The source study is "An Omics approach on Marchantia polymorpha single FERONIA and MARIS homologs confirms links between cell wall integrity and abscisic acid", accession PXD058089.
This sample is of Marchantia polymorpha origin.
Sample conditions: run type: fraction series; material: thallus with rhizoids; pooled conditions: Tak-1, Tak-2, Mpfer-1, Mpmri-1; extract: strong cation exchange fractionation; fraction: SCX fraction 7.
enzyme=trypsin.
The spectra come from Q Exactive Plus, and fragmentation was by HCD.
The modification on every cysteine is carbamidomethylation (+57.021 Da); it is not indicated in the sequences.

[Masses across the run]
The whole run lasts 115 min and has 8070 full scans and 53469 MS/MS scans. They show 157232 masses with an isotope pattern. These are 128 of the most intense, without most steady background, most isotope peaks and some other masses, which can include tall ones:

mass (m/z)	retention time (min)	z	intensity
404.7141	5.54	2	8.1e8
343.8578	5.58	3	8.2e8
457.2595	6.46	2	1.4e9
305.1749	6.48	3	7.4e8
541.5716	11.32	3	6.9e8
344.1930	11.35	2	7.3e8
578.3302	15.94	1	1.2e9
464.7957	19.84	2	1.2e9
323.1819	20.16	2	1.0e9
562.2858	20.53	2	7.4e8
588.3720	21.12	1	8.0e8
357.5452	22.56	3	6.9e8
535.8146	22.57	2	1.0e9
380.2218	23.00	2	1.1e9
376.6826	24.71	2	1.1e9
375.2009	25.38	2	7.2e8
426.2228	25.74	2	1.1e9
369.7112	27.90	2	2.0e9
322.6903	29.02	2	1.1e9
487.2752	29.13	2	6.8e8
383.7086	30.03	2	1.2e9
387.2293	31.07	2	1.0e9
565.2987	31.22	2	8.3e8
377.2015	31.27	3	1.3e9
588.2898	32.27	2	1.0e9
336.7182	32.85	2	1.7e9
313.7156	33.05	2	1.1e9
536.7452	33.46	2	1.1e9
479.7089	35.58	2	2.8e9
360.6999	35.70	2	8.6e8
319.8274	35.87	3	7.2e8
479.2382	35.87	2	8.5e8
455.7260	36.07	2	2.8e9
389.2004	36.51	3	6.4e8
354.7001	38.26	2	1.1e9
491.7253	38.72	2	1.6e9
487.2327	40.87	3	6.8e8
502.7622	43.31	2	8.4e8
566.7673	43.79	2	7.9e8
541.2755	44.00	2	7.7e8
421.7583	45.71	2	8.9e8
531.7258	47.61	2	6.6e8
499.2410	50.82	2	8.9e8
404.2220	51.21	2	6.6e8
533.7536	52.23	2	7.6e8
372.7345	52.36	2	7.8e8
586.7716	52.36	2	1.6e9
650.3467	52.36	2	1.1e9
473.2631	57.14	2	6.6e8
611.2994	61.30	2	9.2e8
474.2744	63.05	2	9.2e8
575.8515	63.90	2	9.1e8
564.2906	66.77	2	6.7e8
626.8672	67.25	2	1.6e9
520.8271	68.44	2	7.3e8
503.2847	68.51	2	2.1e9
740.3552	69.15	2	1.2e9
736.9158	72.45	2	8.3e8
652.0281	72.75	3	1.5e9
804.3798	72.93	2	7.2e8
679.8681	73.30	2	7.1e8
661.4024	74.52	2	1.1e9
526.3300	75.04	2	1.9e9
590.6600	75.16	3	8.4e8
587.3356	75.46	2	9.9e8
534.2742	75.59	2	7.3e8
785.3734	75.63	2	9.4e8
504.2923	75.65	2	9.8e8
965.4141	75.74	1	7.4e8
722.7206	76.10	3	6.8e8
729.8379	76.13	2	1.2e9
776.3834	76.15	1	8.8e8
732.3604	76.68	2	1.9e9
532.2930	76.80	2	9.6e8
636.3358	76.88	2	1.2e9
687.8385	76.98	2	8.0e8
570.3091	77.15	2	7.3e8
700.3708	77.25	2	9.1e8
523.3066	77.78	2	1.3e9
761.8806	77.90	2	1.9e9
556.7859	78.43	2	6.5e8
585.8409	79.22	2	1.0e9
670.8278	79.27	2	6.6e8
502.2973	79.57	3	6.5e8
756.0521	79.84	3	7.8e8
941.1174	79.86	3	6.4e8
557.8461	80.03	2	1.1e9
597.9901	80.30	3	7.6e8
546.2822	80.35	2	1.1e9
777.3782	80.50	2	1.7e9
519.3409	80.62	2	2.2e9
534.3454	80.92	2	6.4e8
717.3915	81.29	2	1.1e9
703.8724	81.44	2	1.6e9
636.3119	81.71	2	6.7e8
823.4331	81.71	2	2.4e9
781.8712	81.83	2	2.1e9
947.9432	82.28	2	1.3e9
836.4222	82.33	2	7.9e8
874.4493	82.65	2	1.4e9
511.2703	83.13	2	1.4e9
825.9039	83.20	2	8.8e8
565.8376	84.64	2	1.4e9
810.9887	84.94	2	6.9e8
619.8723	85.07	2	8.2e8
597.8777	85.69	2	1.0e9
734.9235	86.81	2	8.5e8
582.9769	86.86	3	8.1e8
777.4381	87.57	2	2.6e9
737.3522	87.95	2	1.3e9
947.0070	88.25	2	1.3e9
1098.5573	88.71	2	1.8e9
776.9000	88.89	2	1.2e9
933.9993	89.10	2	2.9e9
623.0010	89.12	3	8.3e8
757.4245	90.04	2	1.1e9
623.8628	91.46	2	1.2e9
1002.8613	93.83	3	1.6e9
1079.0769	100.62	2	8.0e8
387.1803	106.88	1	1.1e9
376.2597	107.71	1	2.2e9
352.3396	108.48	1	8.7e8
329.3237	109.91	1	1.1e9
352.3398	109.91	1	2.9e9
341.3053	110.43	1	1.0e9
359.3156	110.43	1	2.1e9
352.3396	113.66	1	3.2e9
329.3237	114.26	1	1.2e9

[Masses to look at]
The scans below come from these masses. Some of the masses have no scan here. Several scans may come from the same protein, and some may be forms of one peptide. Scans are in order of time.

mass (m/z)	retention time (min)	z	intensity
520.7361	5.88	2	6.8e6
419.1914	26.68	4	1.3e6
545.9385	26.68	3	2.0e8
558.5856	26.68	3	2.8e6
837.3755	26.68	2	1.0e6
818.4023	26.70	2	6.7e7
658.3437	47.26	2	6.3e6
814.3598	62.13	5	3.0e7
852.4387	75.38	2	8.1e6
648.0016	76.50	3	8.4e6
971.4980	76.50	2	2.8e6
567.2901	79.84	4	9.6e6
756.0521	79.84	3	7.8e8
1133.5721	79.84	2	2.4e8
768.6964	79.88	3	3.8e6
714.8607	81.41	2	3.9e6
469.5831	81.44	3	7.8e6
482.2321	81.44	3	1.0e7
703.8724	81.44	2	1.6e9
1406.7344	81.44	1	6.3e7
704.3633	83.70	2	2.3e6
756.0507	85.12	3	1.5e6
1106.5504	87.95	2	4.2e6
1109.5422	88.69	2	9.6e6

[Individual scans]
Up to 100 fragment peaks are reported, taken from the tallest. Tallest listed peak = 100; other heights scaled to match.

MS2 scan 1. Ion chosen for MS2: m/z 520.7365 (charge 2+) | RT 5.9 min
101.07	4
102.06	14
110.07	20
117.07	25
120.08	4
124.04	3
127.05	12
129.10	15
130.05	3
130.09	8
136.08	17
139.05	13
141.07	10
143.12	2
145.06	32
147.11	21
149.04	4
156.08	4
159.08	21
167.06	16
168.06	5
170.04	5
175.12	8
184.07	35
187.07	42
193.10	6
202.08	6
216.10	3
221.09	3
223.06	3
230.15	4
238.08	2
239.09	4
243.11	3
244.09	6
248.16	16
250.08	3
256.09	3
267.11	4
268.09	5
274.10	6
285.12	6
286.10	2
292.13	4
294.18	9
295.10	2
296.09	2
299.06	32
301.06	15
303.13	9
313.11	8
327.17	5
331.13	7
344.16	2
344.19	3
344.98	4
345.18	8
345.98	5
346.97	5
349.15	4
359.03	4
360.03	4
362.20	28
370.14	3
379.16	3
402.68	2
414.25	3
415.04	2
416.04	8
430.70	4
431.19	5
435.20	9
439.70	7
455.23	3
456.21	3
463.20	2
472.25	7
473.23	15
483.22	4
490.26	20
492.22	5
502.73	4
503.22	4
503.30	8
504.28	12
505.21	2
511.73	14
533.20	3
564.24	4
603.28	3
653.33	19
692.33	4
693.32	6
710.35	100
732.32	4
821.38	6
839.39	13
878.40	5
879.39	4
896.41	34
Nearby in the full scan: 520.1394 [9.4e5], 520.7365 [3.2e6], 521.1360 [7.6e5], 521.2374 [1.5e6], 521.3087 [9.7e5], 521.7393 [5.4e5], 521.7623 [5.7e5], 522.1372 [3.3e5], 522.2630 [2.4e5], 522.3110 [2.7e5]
Fragment assignments: 147.11 y1 +K, 248.16 y2 +T, 362.20 y3 +N, 490.26 y4 +Q, 653.33 y5 +Y, 327.17 y5++, 710.35 y6 +G, 839.39 y7 +E, 896.41 y8 +G, 492.22 y9++ +S, 145.06 b2 +GS, 202.08 b3 +G, 331.13 b4 +E, 129.10 y1-H2O, 130.09 y1-NH3, 230.15 y2-H2O, 344.19 y3-H2O, 345.18 y3-NH3, 472.25 y4-H2O, 473.23 y4-NH3, 692.33 y6-H2O, 693.32 y6-NH3, 821.38 y7-H2O, 878.40 y8-H2O, 879.39 y8-NH3, 439.70 y8-H2O++, 483.22 y9-H2O++, 127.05 b2-H2O, 184.07 b3-H2O, 313.11 b4-H2O, 370.14 b5-H2O, 533.20 b6-H2O, 117.07 a2, 303.13 a4, 511.73 precursor-H2O++, 159.08 int(GE-CO), 187.07 int(GE), 193.10 int(GY-CO), 216.10 int(NT), 221.09 int(GY), 243.11 int(QN), 244.09 int(GEG), 256.09 int(SGE-H2O), 274.10 int(SGE), 292.13 int(YQ), 344.16 int(QNT), 349.15 int(GYQ), 463.20 int(GYQN), 101.07 Imm-Q, 102.06 Imm-E, 136.08 Imm-Y
Possible peptides: {"GSGEGYQNTK": "confident"}
Protein: 33 kDa subunit of oxygen evolving system of photosystem II (AXG93_4295s1910, A0A176WD99)

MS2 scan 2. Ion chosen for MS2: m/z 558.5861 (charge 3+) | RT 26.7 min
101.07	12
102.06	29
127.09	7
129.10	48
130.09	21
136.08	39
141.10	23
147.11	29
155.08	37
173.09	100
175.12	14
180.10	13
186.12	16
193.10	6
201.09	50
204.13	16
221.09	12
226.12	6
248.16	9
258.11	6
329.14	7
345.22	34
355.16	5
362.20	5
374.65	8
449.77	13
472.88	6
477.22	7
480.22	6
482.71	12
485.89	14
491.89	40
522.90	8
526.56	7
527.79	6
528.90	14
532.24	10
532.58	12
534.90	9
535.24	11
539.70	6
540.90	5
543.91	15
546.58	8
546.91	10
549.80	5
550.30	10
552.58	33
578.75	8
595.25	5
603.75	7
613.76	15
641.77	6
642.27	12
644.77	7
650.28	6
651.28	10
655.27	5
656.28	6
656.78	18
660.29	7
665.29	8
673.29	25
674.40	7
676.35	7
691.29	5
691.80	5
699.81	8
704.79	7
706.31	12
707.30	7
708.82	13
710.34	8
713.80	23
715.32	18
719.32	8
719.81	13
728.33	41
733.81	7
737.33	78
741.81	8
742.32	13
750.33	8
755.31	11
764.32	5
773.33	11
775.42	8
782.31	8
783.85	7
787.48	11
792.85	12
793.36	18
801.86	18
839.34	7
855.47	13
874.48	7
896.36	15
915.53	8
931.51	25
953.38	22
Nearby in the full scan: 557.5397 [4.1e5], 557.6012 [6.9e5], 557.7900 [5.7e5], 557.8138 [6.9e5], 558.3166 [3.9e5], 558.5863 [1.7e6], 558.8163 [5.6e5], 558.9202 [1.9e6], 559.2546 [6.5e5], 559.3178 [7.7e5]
Relative to scan 1, the neutral mass is about 633.28 Da heavier. Recurring here: scan 1's y1, y2, y3 and y6.
Fragment assignments: 147.11 y1 +K, 248.16 y2 +T, 362.20 y3 +N, 710.34 y6 +GYQ, 539.70 y10++, 603.75 y11++ +K, 660.29 y12++ +L, 708.82 y13++ +P, 472.88 y13+++, 737.33 y14++ +G, 491.89 y14+++, 801.86 y15++ +E, 534.90 y15+++, 201.09 b2 +AE, 258.11 b3 +G, 355.16 b4 +P, 482.71 b10++, 656.78 b13++ +GYQ, 713.80 b14++ +N, 764.32 b15++ +T, 129.10 y1-H2O, 130.09 y1-NH3, 699.81 y13-H2O++, 728.33 y14-H2O++, 792.85 y15-H2O++, 704.79 b14-H2O++, 755.31 b15-H2O++, 173.09 a2, 552.58 precursor-H2O+++, 127.09 int(GP-CO), 155.08 int(GP), 186.12 int(KG), 193.10 int(GY-CO), 221.09 int(GY), 101.07 Imm-Q, 102.06 Imm-E, 136.08 Imm-Y, 535.24 y15+++ 13C
Possible peptides: {"AEGPLKGSGEGYQNTK + a calcium ion in place of two protons (+37.947 Da) (site open)": "probable"}
Protein: 33 kDa subunit of oxygen evolving system of photosystem II (AXG93_4295s1910, A0A176WD99)

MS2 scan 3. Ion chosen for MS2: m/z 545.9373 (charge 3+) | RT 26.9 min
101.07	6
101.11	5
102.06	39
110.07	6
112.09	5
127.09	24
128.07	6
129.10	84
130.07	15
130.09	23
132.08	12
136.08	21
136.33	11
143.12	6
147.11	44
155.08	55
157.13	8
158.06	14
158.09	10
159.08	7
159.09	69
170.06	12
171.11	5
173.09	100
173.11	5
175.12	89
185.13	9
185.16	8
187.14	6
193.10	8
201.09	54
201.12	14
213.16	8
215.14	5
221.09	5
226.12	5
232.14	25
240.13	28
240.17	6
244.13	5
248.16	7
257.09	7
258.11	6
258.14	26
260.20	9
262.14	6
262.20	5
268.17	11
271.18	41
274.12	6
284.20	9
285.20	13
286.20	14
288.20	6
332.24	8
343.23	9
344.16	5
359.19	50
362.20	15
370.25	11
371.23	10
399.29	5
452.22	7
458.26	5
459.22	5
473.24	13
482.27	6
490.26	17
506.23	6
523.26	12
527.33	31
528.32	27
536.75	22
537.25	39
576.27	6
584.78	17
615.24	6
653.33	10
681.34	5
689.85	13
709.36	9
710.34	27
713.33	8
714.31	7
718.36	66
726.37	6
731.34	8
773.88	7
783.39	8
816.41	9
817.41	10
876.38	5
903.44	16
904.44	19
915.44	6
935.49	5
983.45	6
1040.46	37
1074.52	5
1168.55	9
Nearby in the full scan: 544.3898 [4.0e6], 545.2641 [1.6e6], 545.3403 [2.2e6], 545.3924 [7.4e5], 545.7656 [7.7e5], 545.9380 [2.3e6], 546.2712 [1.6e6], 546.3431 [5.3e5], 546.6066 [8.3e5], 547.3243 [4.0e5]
Relative to scan 2, the neutral mass is about 37.95 Da lighter. Recurring here: scan 2's b2, b3, y1, y2, y3 and y6. Moved by the same mass, divided by the ion's charge: scan 2's y11++ to 584.78, y13++ to 689.85, y14++ to 718.36.
Fragment assignments: 147.11 y1 +K, 248.16 y2 +T, 362.20 y3 +N, 490.26 y4 +Q, 653.33 y5 +Y, 710.34 y6 +G, 983.45 y9 +SGE, 1040.46 y10 +G, 1168.55 y11 +K, 584.78 y11++, 689.85 y13++ +PL, 718.36 y14++ +G, 201.09 b2 +AE, 258.11 b3 +G, 129.10 y1-H2O, 130.09 y1-NH3, 473.24 y4-NH3, 576.27 y11-NH3++, 681.34 y13-NH3++, 709.36 y14-H2O++, 773.88 y15-H2O++, 173.09 a2, 268.17 int(GPL), 344.16 int(QNT), 101.07 Imm-Q, 101.11 Imm-K, 102.06 Imm-E, 136.08 Imm-Y
Possible peptides: {"AEGPLKGSGEGYQNTK": "confident"}
Protein: 33 kDa subunit of oxygen evolving system of photosystem II (AXG93_4295s1910, A0A176WD99)

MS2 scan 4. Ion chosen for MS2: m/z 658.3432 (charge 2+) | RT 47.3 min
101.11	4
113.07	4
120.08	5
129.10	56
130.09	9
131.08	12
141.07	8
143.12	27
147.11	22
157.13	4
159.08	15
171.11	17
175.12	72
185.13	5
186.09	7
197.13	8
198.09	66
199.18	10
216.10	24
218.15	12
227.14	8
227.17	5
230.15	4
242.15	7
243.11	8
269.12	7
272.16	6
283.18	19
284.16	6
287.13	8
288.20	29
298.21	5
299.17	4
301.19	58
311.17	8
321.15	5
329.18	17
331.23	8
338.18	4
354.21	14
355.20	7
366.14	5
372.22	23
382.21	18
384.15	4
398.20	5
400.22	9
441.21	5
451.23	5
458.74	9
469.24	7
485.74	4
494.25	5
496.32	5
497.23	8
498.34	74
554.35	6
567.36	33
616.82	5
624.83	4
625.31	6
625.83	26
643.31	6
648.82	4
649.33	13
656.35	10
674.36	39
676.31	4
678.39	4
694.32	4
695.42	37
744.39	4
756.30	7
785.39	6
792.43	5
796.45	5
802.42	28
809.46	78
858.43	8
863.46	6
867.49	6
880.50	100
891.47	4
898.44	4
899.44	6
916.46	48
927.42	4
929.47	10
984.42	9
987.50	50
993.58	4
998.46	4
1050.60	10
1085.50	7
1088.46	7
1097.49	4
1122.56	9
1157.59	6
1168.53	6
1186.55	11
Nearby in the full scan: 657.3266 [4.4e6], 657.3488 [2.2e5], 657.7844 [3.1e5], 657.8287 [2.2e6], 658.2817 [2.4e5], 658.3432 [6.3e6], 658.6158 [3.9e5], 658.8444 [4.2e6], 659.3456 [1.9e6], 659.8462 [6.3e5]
Fragment assignments: 175.12 y1 +R, 288.20 y2 +I, 674.36 y5 +CP[+15.9949]I, 802.42 y6 +Q, 916.46 y7 +N, 458.74 y7++, 987.50 y8 +A, 494.25 y8++, 159.08 b2 +GT, 216.10 b3 +G, 329.18 b4 +L, 400.22 b5 +A, 496.32 y4-H2O, 785.39 y6-NH3, 899.44 y7-NH3, 485.74 y8-NH3++, 141.07 b2-H2O, 198.09 b3-H2O, 311.17 b4-H2O, 382.21 b5-H2O, 497.23 b6-NH3, 131.08 a2, 301.19 a4, 372.22 a5, 242.15 int(GLA), 272.16 int(TGL), 299.17 int(LAN)
Possible peptides: {"GTGLANQCP[+15.9949]IIR": "likely"}
Protein: 33 kDa subunit of oxygen evolving system of photosystem II (AXG93_4295s1910, A0A176WD99), if the peptide is right

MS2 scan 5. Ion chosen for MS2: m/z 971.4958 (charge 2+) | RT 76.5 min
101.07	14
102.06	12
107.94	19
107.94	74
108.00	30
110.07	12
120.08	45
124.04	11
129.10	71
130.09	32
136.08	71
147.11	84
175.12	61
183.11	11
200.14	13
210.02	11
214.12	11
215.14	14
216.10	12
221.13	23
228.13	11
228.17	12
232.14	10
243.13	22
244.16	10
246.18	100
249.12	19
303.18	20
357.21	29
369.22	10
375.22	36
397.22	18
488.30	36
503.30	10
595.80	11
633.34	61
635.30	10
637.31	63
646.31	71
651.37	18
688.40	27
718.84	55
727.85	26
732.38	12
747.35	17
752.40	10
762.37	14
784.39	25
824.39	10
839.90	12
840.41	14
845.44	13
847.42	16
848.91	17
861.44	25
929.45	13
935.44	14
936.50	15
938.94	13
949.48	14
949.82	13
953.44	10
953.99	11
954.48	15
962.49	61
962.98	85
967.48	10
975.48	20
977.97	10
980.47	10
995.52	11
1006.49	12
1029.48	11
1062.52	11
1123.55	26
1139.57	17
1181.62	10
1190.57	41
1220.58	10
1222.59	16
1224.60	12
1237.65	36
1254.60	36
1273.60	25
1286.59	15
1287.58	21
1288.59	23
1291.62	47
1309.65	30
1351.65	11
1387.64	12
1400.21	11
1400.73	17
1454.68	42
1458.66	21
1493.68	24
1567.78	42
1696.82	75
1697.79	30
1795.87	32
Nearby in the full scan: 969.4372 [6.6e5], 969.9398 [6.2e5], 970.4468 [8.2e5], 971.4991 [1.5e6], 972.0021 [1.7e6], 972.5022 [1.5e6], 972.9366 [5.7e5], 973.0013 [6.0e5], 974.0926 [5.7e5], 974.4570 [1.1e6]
Fragment assignments: 147.11 y1 +K, 246.18 y2 +V, 375.22 y3 +E, 488.30 y4 +L, 651.37 y5 +Y, 1309.65 y11, 633.34 b5, 762.37 b6 +E, 861.44 b7 +V, 975.48 b8 +N, 1062.52 b9 +S, 1190.57 b10 +Q, 595.80 b10++, 1291.62 b11 +T, 646.31 b11++, 1454.68 b12 +Y, 727.85 b12++, 1567.78 b13 +L, 784.39 b13++, 1696.82 b14 +E, 848.91 b14++, 1795.87 b15 +V, 129.10 y1-H2O, 130.09 y1-NH3, 228.17 y2-H2O, 357.21 y3-H2O, 1273.60 b11-H2O, 637.31 b11-H2O++, 718.84 b12-H2O++, 839.90 b14-H2O++, 840.41 b14-NH3++, 962.49 precursor-H2O++, 962.98 precursor-NH3++, 214.12 int(VN), 215.14 int(LT), 216.10 int(SQ), 221.13 int(TF-CO), 243.13 int(LE), 249.12 int(TF), 101.07 Imm-Q, 102.06 Imm-E, 120.08 Imm-F, 136.08 Imm-Y
Possible peptides: {"RLTFDEVNSQTYLEVK": "confident"}
Protein: 33 kDa subunit of oxygen evolving system of photosystem II (AXG93_4295s1910, A0A176WD99)

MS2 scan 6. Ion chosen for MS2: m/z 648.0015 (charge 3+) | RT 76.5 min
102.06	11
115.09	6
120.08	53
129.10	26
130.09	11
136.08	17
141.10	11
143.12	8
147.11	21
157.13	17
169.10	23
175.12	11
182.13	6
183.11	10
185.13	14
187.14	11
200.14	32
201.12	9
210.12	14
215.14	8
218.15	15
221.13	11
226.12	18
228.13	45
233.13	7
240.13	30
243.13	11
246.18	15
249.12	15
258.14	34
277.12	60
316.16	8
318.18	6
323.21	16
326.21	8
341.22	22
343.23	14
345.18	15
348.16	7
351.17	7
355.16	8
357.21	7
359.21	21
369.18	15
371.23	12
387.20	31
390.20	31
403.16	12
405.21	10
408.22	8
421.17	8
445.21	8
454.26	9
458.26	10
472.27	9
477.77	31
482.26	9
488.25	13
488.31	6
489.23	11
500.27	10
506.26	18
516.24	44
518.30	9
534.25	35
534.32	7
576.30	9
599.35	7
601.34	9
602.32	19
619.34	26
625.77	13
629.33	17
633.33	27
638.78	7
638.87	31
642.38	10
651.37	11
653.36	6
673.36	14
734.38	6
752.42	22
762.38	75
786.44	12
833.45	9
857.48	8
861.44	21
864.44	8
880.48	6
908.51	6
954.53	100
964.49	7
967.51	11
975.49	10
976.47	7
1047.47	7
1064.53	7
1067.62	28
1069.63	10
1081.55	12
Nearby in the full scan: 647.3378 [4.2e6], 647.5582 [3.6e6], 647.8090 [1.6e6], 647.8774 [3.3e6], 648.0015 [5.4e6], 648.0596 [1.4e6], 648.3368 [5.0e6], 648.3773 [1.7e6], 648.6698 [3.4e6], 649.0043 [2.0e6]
The same neutral mass as scan 5, in a different charge state and at about the same time. The peaks in common include that scan's b5, b6, b7, b8, y1, y2, y4 and y5.
Fragment assignments: 147.11 y1 +K, 246.18 y2 +V, 488.31 y4 +LE, 651.37 y5 +Y, 752.42 y6 +T, 880.48 y7 +Q, 967.51 y8 +S, 1081.55 y9 +N, 518.30 b4, 633.33 b5 +D, 762.38 b6 +E, 861.44 b7 +V, 975.49 b8 +N, 488.25 b8++, 129.10 y1-H2O, 130.09 y1-NH3, 357.21 y3-H2O, 1064.53 y9-NH3, 734.38 a6, 833.45 a7, 506.26 int(QTYL), 102.06 Imm-E, 120.08 Imm-F, 136.08 Imm-Y
Possible peptides: {"RLTFDEVNSQTYLEVK": "confident"}
Protein: 33 kDa subunit of oxygen evolving system of photosystem II (AXG93_4295s1910, A0A176WD99)

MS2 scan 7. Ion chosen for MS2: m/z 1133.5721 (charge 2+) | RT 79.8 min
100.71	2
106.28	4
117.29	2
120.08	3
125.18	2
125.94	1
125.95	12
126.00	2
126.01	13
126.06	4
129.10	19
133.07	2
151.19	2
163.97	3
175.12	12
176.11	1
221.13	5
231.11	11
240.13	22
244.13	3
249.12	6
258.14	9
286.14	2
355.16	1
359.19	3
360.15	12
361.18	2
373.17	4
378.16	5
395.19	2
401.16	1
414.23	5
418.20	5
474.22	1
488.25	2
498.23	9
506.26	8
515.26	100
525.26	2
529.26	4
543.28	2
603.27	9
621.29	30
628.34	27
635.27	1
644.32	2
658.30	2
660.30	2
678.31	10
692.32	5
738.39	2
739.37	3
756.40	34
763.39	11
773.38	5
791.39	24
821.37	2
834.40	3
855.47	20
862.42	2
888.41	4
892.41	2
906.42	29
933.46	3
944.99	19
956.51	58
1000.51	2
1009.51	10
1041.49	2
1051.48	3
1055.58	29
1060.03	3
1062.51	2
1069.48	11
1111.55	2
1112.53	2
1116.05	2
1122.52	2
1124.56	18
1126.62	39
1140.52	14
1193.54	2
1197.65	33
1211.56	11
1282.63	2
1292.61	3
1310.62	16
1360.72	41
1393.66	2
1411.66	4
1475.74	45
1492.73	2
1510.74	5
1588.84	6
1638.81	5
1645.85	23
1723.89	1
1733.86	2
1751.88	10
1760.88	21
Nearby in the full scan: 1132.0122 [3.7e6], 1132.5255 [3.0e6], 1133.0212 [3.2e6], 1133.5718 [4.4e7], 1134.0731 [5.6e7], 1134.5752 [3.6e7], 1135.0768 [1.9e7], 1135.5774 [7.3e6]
Fragment assignments: 175.12 y1 +R, 361.18 y3 +GE, 418.20 y4 +G, 515.26 y5 +P, 628.34 y6 +L, 756.40 y7 +Q, 855.47 y8 +V, 956.51 y9 +T, 1055.58 y10 +V, 1126.62 y11 +A, 1197.65 y12 +A, 1360.72 y13 +Y, 1475.74 y14 +D, 1588.84 y15 +I, 1645.85 y16 +G, 1760.88 y17 +D, 944.99 y18++ +K, 1009.51 y19++ +E, 1060.03 y20++ +T, 249.12 b2 +FT, 378.16 b3 +E, 506.26 b4 +K, 621.29 b5 +D, 678.31 b6 +G, 791.39 b7 +I, 906.42 b8 +D, 1069.48 b9 +Y, 1140.52 b10 +A, 1211.56 b11 +A, 1310.62 b12 +V, 1411.66 b13 +T, 1510.74 b14 +V, 1638.81 b15 +Q, 1751.88 b16 +L, 498.23 y5-NH3, 739.37 y7-NH3, 1000.51 y19-H2O++, 231.11 b2-H2O, 360.15 b3-H2O, 488.25 b4-H2O, 603.27 b5-H2O, 660.30 b6-H2O, 773.38 b7-H2O, 888.41 b8-H2O, 1122.52 b10-H2O, 1193.54 b11-H2O, 1292.61 b12-H2O, 1393.66 b13-H2O, 1492.73 b14-H2O, 1733.86 b16-H2O, 221.13 a2, 763.39 a7, 1041.49 a9, 1112.53 a10, 1282.63 a12, 1723.89 a16, 1124.56 precursor-H2O++, 240.13 int(EK-H2O), 244.13 int(KD), 258.14 int(EK), 286.14 int(DGI), 355.16 int(EKD-H2O), 359.19 int(TEK), 373.17 int(EKD), 401.16 int(DGID), 414.23 int(KDGI), 474.22 int(TEKD), 120.08 Imm-F
Possible peptides: {"FTEKDGIDYAAVTVQLPGGER": "confident"}
Protein: 33 kDa subunit of oxygen evolving system of photosystem II (AXG93_4295s1910, A0A176WD99)

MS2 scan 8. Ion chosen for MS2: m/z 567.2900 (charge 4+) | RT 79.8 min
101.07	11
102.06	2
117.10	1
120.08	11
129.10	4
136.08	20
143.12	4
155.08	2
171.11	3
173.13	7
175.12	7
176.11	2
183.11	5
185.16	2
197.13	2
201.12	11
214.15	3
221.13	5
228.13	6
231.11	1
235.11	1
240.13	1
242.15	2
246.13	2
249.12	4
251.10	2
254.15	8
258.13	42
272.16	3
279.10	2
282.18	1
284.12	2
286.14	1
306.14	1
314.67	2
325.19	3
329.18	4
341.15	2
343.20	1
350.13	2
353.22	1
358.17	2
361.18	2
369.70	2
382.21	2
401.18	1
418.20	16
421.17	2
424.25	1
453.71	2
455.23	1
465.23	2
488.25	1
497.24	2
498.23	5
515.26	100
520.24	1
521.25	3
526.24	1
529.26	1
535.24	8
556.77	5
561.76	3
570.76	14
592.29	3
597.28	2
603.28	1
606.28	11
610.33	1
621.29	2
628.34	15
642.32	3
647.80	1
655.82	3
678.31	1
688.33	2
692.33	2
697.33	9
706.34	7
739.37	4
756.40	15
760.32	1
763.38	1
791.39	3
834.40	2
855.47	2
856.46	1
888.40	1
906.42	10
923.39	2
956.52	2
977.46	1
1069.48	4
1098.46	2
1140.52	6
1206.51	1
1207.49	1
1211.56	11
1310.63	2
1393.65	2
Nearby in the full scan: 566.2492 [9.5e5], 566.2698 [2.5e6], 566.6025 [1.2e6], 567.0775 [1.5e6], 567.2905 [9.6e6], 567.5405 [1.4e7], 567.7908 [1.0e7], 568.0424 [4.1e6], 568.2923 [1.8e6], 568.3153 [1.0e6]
The same neutral mass as scan 7, at another charge and at about the same time. The peaks in common include scan 7's y1, y3, y4, y5, y6, y7, y8 and y9.
Fragment assignments: 175.12 y1 +R, 361.18 y3 +GE, 418.20 y4 +G, 515.26 y5 +P, 258.13 y5++, 628.34 y6 +L, 314.67 y6++, 756.40 y7 +Q, 855.47 y8 +V, 956.52 y9 +T, 249.12 b2 +FT, 621.29 b5 +EKD, 678.31 b6 +G, 791.39 b7 +I, 906.42 b8 +D, 453.71 b8++, 1069.48 b9 +Y, 535.24 b9++, 1140.52 b10 +A, 570.76 b10++, 1211.56 b11 +A, 606.28 b11++, 1310.63 b12 +V, 655.82 b12++, 706.34 b13++ +T, 401.18 y4-NH3, 497.24 y5-H2O, 498.23 y5-NH3, 610.33 y6-H2O, 739.37 y7-NH3, 369.70 y7-H2O++, 231.11 b2-H2O, 488.25 b4-H2O, 603.28 b5-H2O, 888.40 b8-H2O, 526.24 b9-H2O++, 561.76 b10-H2O++, 597.28 b11-H2O++, 1393.65 b13-H2O, 697.33 b13-H2O++, 221.13 a2, 143.12 int(GI-CO), 155.08 int(PG), 171.11 int(GI), 173.13 int(VT-CO), 183.11 int(VT-H2O), 201.12 int(VT), 214.15 int(QL-CO), 228.13 int(VQ), 235.11 int(YA), 242.15 int(QL), 251.10 int(DY-CO), 254.15 int(AVT-H2O), 272.16 int(AVT), 279.10 int(DY), 286.14 int(DGI), 306.14 int(YAA), 325.19 int(LPGG), 329.18 int(TVQ), 341.15 int(PGGE), 343.20 int(AAVT), 350.13 int(DYA), 421.17 int(DYAA), 101.07 Imm-Q, 102.06 Imm-E, 120.08 Imm-F, 136.08 Imm-Y
Possible peptides: {"FTEKDGIDYAAVTVQLPGGER": "confident"}
Protein: 33 kDa subunit of oxygen evolving system of photosystem II (AXG93_4295s1910, A0A176WD99)

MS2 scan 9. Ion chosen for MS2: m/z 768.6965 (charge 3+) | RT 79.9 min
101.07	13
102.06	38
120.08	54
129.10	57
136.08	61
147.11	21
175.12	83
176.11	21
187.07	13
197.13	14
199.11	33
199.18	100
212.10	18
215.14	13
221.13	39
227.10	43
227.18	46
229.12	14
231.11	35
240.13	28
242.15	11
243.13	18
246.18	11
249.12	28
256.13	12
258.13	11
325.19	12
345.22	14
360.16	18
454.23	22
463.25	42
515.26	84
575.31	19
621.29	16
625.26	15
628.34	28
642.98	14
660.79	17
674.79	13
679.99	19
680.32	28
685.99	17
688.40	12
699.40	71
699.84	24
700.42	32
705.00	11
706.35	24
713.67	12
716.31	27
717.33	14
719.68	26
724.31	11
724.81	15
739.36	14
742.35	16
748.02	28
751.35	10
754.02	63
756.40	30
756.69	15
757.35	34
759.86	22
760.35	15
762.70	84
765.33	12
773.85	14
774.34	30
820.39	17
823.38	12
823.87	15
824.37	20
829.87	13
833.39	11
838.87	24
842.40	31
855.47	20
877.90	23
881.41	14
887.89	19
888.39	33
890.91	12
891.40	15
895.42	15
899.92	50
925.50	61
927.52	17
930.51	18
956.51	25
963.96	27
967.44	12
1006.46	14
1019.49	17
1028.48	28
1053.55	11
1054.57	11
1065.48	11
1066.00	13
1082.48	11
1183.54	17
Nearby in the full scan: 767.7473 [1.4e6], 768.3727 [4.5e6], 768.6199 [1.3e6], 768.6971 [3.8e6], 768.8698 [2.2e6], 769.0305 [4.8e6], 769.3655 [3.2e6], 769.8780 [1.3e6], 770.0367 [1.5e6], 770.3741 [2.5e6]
Relative to scan 8, the neutral mass is about 37.94 Da heavier. The peaks in common include scan 8's b5, y1, y5, y5++, y6, y7, y8 and y9. Shifted by that mass, divided by the ion's charge: scan 8's b11++ to 625.26, b12++ to 674.79.
Fragment assignments: 175.12 y1 +R, 515.26 y5, 258.13 y5++, 628.34 y6 +L, 756.40 y7 +Q, 855.47 y8 +V, 956.51 y9 +T, 757.35 y14++, 842.40 y16++ +GI, 899.92 y17++ +D, 963.96 y18++ +K, 642.98 y18+++, 1028.48 y19++ +E, 685.99 y19+++, 719.68 y20+++ +T, 249.12 b2 +FT, 621.29 b5 +EKD, 625.26 b11++, 674.79 b12++ +V, 838.87 b15++ +TVQ, 895.42 b16++ +L, 1065.48 b20++, 833.39 y16-H2O++, 890.91 y17-H2O++, 891.40 y17-NH3++, 1019.49 y19-H2O++, 231.11 b2-H2O, 360.16 b3-H2O, 716.31 b13-H2O++, 829.87 b15-H2O++, 221.13 a2, 762.70 precursor-H2O+++, 212.10 int(PGG), 242.15 int(AAV), 325.19 int(LPGG), 101.07 Imm-Q, 102.06 Imm-E, 120.08 Imm-F, 136.08 Imm-Y
Possible peptides: {"FTEKDGIDYAAVTVQLPGGER, carrying a calcium ion in place of two protons (+37.947 Da) at an undetermined site": "probable"}
Protein: 33 kDa subunit of oxygen evolving system of photosystem II (AXG93_4295s1910, A0A176WD99)

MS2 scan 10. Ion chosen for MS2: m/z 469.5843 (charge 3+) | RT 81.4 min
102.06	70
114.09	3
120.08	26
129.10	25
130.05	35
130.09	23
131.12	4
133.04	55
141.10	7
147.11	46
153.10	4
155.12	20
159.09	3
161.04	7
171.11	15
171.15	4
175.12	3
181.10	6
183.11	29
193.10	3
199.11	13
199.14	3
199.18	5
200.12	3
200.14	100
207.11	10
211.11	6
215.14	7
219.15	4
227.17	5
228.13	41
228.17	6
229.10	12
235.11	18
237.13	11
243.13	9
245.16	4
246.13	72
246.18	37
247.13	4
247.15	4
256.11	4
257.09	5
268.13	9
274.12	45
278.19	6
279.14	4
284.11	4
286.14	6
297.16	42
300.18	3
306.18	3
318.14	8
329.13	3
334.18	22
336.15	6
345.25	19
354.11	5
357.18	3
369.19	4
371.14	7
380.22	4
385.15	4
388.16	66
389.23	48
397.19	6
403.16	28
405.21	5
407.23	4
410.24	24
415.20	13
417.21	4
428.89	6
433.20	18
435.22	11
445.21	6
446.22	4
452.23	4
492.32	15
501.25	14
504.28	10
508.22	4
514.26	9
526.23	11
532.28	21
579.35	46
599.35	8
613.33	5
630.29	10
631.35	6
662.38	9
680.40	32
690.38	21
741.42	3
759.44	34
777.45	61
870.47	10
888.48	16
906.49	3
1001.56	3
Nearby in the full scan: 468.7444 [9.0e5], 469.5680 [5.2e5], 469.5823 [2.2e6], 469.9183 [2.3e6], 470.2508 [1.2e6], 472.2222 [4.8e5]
Fragment assignments: 147.11 y1 +K, 246.18 y2 +V, 345.25 y3 +V, 492.32 y4 +F, 579.35 y5 +S, 680.40 y6 +T, 777.45 y7 +P, 389.23 y7++, 906.49 y8 +E, 228.13 b2 +NL, 388.16 b3 +C, 501.25 b4 +L, 630.29 b5 +E, 129.10 y1-H2O, 130.09 y1-NH3, 228.17 y2-H2O, 662.38 y6-H2O, 759.44 y7-H2O, 380.22 y7-H2O++, 888.48 y8-H2O, 1001.56 y9-H2O, 211.11 b2-NH3, 371.14 b3-NH3, 200.14 a2, 171.11 int(PT-CO), 171.15 int(VV-CO), 181.10 int(PT-H2O), 199.11 int(PT), 199.14 int(VV), 207.11 int(SF-CO), 215.14 int(LE-CO), 219.15 int(FV-CO), 235.11 int(SF), 243.13 int(LE), 246.13 int(LC-CO), 247.15 int(FV), 268.13 int(PTS-H2O), 274.12 int(LC), 286.14 int(PTS), 318.14 int(TSF-H2O), 334.18 int(SFV), 336.15 int(TSF), 385.15 int(CLE-H2O), 403.16 int(CLE), 435.22 int(TSFV), 532.28 int(PTSFV), 102.06 Imm-E, 120.08 Imm-F, 133.04 Imm-C(cam)
Possible peptides: {"NLCLEPTSFVVK": "confident"}
Protein: 33 kDa subunit of oxygen evolving system of photosystem II (AXG93_4295s1910, A0A176WD99)

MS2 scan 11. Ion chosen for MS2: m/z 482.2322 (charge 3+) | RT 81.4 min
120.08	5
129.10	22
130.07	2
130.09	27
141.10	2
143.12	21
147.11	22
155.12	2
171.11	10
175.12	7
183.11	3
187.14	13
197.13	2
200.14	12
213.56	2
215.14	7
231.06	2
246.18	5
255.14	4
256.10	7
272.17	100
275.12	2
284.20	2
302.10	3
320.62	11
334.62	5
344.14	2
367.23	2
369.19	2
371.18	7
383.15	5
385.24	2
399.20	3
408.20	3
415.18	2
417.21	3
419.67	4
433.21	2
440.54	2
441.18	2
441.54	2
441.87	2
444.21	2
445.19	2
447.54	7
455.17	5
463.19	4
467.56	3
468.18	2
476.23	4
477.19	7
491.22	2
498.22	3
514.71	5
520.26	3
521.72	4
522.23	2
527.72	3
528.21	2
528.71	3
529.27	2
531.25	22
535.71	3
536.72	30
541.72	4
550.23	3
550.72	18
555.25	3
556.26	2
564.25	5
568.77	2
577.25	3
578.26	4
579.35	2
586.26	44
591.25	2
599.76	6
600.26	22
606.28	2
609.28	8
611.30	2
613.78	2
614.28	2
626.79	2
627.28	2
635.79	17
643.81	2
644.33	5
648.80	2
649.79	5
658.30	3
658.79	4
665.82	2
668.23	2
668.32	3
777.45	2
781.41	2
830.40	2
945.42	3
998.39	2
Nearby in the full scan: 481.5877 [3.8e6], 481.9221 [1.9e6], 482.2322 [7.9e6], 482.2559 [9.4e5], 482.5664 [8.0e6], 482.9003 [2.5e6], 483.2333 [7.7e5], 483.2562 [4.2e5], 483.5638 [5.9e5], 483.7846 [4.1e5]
Fragment assignments: 147.11 y1 +K, 246.18 y2 +V, 579.35 y5 +SFV, 777.45 y7 +PT, 529.27 y9++ +LE[+37.9469], 609.28 y10++ +C, 665.82 y11++ +L, 444.21 y11+++, 668.23 b5, 129.10 y1-H2O, 130.09 y1-NH3, 520.26 y9-H2O++, 200.14 a2, 476.23 precursor-H2O+++, 120.08 Imm-F
Possible peptides: {"NLCLEPTSFVVK with a calcium ion in place of two protons (+37.947 Da) (unlocalised)": "possible"}
Protein: 33 kDa subunit of oxygen evolving system of photosystem II (AXG93_4295s1910, A0A176WD99), if the peptide is right

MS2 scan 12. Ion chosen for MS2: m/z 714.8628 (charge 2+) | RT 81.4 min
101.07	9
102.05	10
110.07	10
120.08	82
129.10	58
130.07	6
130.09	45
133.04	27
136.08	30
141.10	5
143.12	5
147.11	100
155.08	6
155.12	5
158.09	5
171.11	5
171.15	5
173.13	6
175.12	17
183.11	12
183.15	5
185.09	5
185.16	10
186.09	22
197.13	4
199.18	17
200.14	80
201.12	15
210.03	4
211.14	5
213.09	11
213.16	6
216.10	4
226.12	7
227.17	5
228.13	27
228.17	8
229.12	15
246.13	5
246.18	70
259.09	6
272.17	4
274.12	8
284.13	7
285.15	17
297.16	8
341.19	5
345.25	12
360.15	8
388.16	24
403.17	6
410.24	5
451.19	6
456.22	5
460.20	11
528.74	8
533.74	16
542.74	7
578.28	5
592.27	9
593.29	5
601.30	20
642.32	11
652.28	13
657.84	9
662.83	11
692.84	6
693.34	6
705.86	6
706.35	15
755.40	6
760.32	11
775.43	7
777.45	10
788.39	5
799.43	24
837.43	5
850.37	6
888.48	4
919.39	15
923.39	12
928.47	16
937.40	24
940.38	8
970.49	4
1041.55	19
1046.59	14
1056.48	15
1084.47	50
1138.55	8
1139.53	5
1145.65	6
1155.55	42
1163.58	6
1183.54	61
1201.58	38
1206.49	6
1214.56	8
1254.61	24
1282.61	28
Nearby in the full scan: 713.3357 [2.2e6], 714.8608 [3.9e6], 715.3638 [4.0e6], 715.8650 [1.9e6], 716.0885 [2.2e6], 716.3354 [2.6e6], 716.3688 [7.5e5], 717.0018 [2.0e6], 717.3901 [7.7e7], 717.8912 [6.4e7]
Relative to scan 10, the neutral mass is about 21.98 Da heavier. Shared peaks include scan 10's b2, b3, y1, y2, y3 and y7. Moved by the same mass: that scan's b5 to 652.28, y8 to 928.47.
Fragment assignments: 147.11 y1 +K, 246.18 y2 +V, 345.25 y3 +V, 777.45 y7, 928.47 y8 +E[+21.9819], 1041.55 y9 +L, 1201.58 y10 +C, 601.30 y10++, 657.84 y11++ +L, 228.13 b2 +NL, 388.16 b3 +C, 652.28 b5 +LE[+21.9819], 850.37 b7 +PT, 937.40 b8 +S, 1084.47 b9 +F, 1183.54 b10 +V, 1282.61 b11 +V, 129.10 y1-H2O, 130.09 y1-NH3, 228.17 y2-H2O, 919.39 b8-H2O, 200.14 a2, 1056.48 a9, 1155.55 a10, 1254.61 a11, 705.86 precursor-H2O++, 706.35 precursor-NH3++, 246.13 int(LC-CO), 274.12 int(LC), 120.08 Imm-F, 133.04 Imm-C(cam)
Possible peptides: {"NLCLEPTSFVVK with a sodium ion in place of a proton (+21.982 Da); the site is not settled": "probable"}
Protein: 33 kDa subunit of oxygen evolving system of photosystem II (AXG93_4295s1910, A0A176WD99)

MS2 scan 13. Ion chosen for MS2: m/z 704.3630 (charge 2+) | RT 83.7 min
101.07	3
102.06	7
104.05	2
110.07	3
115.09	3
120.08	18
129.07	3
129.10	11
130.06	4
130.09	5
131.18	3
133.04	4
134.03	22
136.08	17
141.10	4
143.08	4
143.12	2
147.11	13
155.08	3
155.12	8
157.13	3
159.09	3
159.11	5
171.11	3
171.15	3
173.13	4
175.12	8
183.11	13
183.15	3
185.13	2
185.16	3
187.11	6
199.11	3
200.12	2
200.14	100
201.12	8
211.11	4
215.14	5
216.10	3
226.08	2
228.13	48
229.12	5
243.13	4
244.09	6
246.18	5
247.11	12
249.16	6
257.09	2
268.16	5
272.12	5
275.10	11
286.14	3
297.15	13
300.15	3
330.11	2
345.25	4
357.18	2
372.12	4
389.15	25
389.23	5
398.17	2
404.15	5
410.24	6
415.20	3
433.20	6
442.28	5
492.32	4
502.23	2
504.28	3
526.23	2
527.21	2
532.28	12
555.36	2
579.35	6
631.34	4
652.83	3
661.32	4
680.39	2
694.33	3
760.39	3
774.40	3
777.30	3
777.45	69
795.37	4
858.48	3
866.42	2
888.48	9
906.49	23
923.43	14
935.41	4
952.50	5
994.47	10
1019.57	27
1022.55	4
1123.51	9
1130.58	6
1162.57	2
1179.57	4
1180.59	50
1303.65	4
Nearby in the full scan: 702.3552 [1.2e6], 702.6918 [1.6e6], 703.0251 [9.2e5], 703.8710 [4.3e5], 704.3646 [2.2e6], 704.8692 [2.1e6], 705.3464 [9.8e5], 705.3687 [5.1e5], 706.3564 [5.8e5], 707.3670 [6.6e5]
Compared with scan 10, this peptide measures about 0.98 Da heavier. Recurring here: scan 10's y2, y3, y4, y5, y6, y7, y7++ and y8. Shifted by that mass: scan 10's b2 to 229.12, b3 to 389.15, b4 to 502.23.
Fragment assignments: 147.11 y1 +K, 246.18 y2 +V, 345.25 y3 +V, 492.32 y4 +F, 579.35 y5 +S, 680.39 y6 +T, 777.45 y7 +P, 389.23 y7++, 906.49 y8 +E, 1019.57 y9 +L, 229.12 b2 +N[+0.9840]L, 389.15 b3 +C, 502.23 b4 +L, 129.10 y1-H2O, 130.09 y1-NH3, 888.48 y8-H2O, 211.11 b2-H2O, 372.12 b3-NH3, 201.12 a2, 286.14 int(PTS), 433.20 int(PTSF), 532.28 int(PTSFV), 631.34 int(PTSFVV), 102.06 Imm-E, 120.08 Imm-F, 133.04 Imm-C(cam)
Possible peptides: {"N[+0.9840]LCLEPTSFVVK": "confident"}
Protein: 33 kDa subunit of oxygen evolving system of photosystem II (AXG93_4295s1910, A0A176WD99)

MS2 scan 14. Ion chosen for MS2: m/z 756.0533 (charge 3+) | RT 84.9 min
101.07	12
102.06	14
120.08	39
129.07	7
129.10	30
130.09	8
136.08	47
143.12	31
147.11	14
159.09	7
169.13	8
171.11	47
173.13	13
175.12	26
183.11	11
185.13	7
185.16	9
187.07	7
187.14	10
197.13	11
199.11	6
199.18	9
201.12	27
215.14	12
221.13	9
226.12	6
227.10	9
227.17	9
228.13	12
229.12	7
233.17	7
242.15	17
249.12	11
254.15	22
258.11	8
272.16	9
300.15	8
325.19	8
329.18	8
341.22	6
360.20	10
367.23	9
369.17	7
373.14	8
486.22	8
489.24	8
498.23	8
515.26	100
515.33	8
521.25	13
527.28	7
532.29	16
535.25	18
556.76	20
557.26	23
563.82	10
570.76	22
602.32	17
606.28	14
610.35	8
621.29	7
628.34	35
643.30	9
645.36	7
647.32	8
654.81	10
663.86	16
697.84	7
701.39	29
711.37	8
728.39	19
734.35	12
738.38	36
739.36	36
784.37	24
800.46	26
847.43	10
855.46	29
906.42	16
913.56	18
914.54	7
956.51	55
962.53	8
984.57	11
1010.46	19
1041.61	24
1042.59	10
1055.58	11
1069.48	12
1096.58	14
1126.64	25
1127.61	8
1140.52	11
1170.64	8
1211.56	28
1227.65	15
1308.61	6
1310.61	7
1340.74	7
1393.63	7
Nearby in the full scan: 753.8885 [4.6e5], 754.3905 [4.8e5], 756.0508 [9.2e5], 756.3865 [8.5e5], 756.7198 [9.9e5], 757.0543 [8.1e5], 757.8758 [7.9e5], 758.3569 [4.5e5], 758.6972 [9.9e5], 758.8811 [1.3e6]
The same neutral mass as scan 8, at another charge, but 5 min later. Shared peaks include scan 8's b11, b11++, b12, y1, y5, y6, y8 and y9.
Fragment assignments: 175.12 y1 +R, 515.26 y5, 628.34 y6 +L, 855.46 y8 +VQ, 956.51 y9 +T, 1055.58 y10 +V, 1126.64 y11 +A, 563.82 y11++, 738.38 y14++ +DYA, 249.12 b2 +FT, 621.29 b5 +EKD, 906.42 b8 +GID, 1069.48 b9 +Y, 535.25 b9++, 1140.52 b10 +A, 570.76 b10++, 1211.56 b11 +A, 606.28 b11++, 1310.61 b12 +V, 498.23 y5-NH3, 739.36 y7-NH3, 489.24 b4-NH3, 697.84 b13-NH3++, 221.13 a2, 173.13 int(VT-CO), 183.11 int(VT-H2O), 187.07 int(GE), 201.12 int(VT), 228.13 int(VQ), 229.12 int(ID), 242.15 int(QL), 254.15 int(AVT-H2O), 272.16 int(AVT), 325.19 int(LPGG), 329.18 int(TVQ), 101.07 Imm-Q, 102.06 Imm-E, 120.08 Imm-F, 136.08 Imm-Y
Possible peptides: {"FTEKDGIDYAAVTVQLPGGER": "confident"}
Protein: 33 kDa subunit of oxygen evolving system of photosystem II (AXG93_4295s1910, A0A176WD99)
Further peaks fit a co-eluting peptide: AVLGEGALVVLEGQR (2+), giving 171.11 b2, 341.22 b4, 360.20 y3, 527.28 b6, 701.39 y6, 800.46 y7, 1041.61 y10, 1170.64 y11

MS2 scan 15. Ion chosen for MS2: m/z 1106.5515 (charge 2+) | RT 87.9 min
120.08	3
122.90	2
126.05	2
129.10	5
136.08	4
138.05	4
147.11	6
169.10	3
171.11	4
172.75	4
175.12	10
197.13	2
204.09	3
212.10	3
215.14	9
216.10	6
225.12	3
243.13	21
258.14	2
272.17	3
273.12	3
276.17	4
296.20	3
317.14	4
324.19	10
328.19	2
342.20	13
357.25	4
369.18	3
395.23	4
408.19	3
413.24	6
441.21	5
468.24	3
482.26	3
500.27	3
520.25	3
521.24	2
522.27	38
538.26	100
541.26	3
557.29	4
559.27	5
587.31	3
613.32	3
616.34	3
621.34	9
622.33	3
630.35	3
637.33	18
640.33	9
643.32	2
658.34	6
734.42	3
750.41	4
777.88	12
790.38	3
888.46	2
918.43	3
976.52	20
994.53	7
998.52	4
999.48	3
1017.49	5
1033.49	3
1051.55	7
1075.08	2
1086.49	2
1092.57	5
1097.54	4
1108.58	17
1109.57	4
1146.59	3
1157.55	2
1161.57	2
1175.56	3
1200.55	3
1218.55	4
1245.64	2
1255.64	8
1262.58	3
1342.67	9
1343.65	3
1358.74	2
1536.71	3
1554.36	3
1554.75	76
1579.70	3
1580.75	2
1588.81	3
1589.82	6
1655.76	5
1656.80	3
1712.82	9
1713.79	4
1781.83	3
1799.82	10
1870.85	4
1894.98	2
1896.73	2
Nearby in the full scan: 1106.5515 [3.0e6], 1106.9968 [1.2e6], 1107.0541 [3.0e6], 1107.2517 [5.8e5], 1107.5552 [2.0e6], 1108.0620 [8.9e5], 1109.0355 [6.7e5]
Fragment assignments: 175.12 y1 +R, 538.26 y4 +P[+15.9949]SY, 637.33 y5 +V, 750.41 y6 +L, 994.53 y8 +PF, 1051.55 y9 +G, 1108.58 y10 +G, 1255.64 y11 +F, 1342.67 y12 +S, 1554.75 y14 +PD, 777.88 y14++, 1712.82 y16 +GT, 243.13 b2 +EL, 342.20 b3 +V, 413.24 b4 +A, 500.27 b5 +S, 557.29 b6 +G, 658.34 b7 +T, 1218.55 b13, 408.19 y3-NH3, 520.25 y4-H2O, 976.52 y8-H2O, 1781.83 y17-H2O, 225.12 b2-H2O, 324.19 b3-H2O, 395.23 b4-H2O, 482.26 b5-H2O, 640.33 b7-H2O, 1200.55 b13-H2O, 215.14 a2, 630.35 a7, 1097.54 precursor-H2O++, 171.11 int(VA), 212.10 int(GGP), 216.10 int(ASG), 258.14 int(VAS), 317.14 int(ASGT), 120.08 Imm-F, 136.08 Imm-Y
Possible peptides: {"ELVASGTPDSFGGPFLVP[+15.9949]SYR": "likely"}
Protein: 33 kDa subunit of oxygen evolving system of photosystem II (AXG93_4295s1910, A0A176WD99), if the peptide is right

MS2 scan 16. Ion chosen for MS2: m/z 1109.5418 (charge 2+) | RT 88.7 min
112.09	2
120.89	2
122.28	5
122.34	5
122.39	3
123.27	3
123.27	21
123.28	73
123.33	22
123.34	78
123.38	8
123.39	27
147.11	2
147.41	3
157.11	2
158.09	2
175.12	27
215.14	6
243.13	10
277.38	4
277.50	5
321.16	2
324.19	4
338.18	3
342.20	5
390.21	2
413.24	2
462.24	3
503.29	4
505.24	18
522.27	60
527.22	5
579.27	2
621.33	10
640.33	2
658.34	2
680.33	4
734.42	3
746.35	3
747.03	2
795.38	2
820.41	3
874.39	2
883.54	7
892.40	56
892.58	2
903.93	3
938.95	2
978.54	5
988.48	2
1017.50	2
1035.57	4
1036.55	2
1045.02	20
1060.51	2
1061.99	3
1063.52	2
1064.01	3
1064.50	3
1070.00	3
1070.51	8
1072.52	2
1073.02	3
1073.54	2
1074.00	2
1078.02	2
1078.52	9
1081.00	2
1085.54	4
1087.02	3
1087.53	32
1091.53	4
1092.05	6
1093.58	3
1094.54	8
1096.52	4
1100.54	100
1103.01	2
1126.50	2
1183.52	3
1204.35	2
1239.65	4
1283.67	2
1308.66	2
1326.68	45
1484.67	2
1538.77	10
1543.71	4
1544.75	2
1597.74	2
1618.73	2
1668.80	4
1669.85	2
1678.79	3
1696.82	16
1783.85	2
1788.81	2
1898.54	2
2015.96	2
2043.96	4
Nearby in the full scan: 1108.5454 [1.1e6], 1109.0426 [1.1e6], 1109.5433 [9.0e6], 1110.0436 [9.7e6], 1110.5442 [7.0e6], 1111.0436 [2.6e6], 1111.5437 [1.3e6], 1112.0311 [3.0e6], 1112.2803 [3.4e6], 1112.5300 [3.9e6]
Fragment assignments: none
Possible peptides: no peptide assigned

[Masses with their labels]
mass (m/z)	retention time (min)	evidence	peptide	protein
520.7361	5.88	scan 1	GSGEGYQNTK	33 kDa subunit of oxygen evolving system of photosystem II (A0A176WD99)
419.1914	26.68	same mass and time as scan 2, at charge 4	AEGPLKGSGEGYQNTK with a calcium ion in place of two protons (+37.947 Da) (unlocalised)	33 kDa subunit of oxygen evolving system of photosystem II (A0A176WD99)
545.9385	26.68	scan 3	AEGPLKGSGEGYQNTK	33 kDa subunit of oxygen evolving system of photosystem II (A0A176WD99)
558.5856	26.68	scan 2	AEGPLKGSGEGYQNTK + a calcium ion in place of two protons (+37.947 Da) (site open)	33 kDa subunit of oxygen evolving system of photosystem II (A0A176WD99)
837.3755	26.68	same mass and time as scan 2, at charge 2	AEGPLKGSGEGYQNTK and a calcium ion in place of two protons (+37.947 Da), position not fixed by the fragments	33 kDa subunit of oxygen evolving system of photosystem II (A0A176WD99)
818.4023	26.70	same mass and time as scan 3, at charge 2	AEGPLKGSGEGYQNTK	33 kDa subunit of oxygen evolving system of photosystem II (A0A176WD99)
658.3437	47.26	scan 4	GTGLANQCP[+15.9949]IIR (uncertain)	33 kDa subunit of oxygen evolving system of photosystem II (A0A176WD99), if the peptide is right
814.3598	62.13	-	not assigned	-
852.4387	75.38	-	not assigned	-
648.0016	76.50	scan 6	RLTFDEVNSQTYLEVK	33 kDa subunit of oxygen evolving system of photosystem II (A0A176WD99)
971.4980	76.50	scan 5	RLTFDEVNSQTYLEVK	33 kDa subunit of oxygen evolving system of photosystem II (A0A176WD99)
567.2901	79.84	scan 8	FTEKDGIDYAAVTVQLPGGER	33 kDa subunit of oxygen evolving system of photosystem II (A0A176WD99)
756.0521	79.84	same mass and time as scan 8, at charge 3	FTEKDGIDYAAVTVQLPGGER	33 kDa subunit of oxygen evolving system of photosystem II (A0A176WD99)
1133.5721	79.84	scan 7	FTEKDGIDYAAVTVQLPGGER	33 kDa subunit of oxygen evolving system of photosystem II (A0A176WD99)
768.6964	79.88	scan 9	FTEKDGIDYAAVTVQLPGGER + a calcium ion in place of two protons (+37.947 Da) (site open)	33 kDa subunit of oxygen evolving system of photosystem II (A0A176WD99)
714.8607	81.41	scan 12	NLCLEPTSFVVK with a sodium ion in place of a proton (+21.982 Da); the site is not settled	33 kDa subunit of oxygen evolving system of photosystem II (A0A176WD99)
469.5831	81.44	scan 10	NLCLEPTSFVVK	33 kDa subunit of oxygen evolving system of photosystem II (A0A176WD99)
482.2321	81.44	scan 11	NLCLEPTSFVVK, carrying a calcium ion in place of two protons (+37.947 Da) at an undetermined site (only a guess)	33 kDa subunit of oxygen evolving system of photosystem II (A0A176WD99), if the peptide is right
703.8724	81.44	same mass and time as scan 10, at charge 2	NLCLEPTSFVVK	33 kDa subunit of oxygen evolving system of photosystem II (A0A176WD99)
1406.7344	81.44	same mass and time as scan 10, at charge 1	NLCLEPTSFVVK	33 kDa subunit of oxygen evolving system of photosystem II (A0A176WD99)
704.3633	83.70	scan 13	N[+0.9840]LCLEPTSFVVK	33 kDa subunit of oxygen evolving system of photosystem II (A0A176WD99)
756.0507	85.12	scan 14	FTEKDGIDYAAVTVQLPGGER	33 kDa subunit of oxygen evolving system of photosystem II (A0A176WD99)
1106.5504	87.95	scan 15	ELVASGTPDSFGGPFLVP[+15.9949]SYR (uncertain)	33 kDa subunit of oxygen evolving system of photosystem II (A0A176WD99), if the peptide is right
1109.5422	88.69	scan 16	not assigned	-

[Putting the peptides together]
- Scans 1, 2, 3, 5, 6, 7, 8, 9, 10, 12, 13 and 14: 5 peptides of 33 kDa subunit of oxygen evolving system of photosystem II (AXG93_4295s1910, A0A176WD99). These scans cover residues 88-103, 132-159 and 185-205 of its 329 residues. Scans 4, 11 and 15 may belong here too.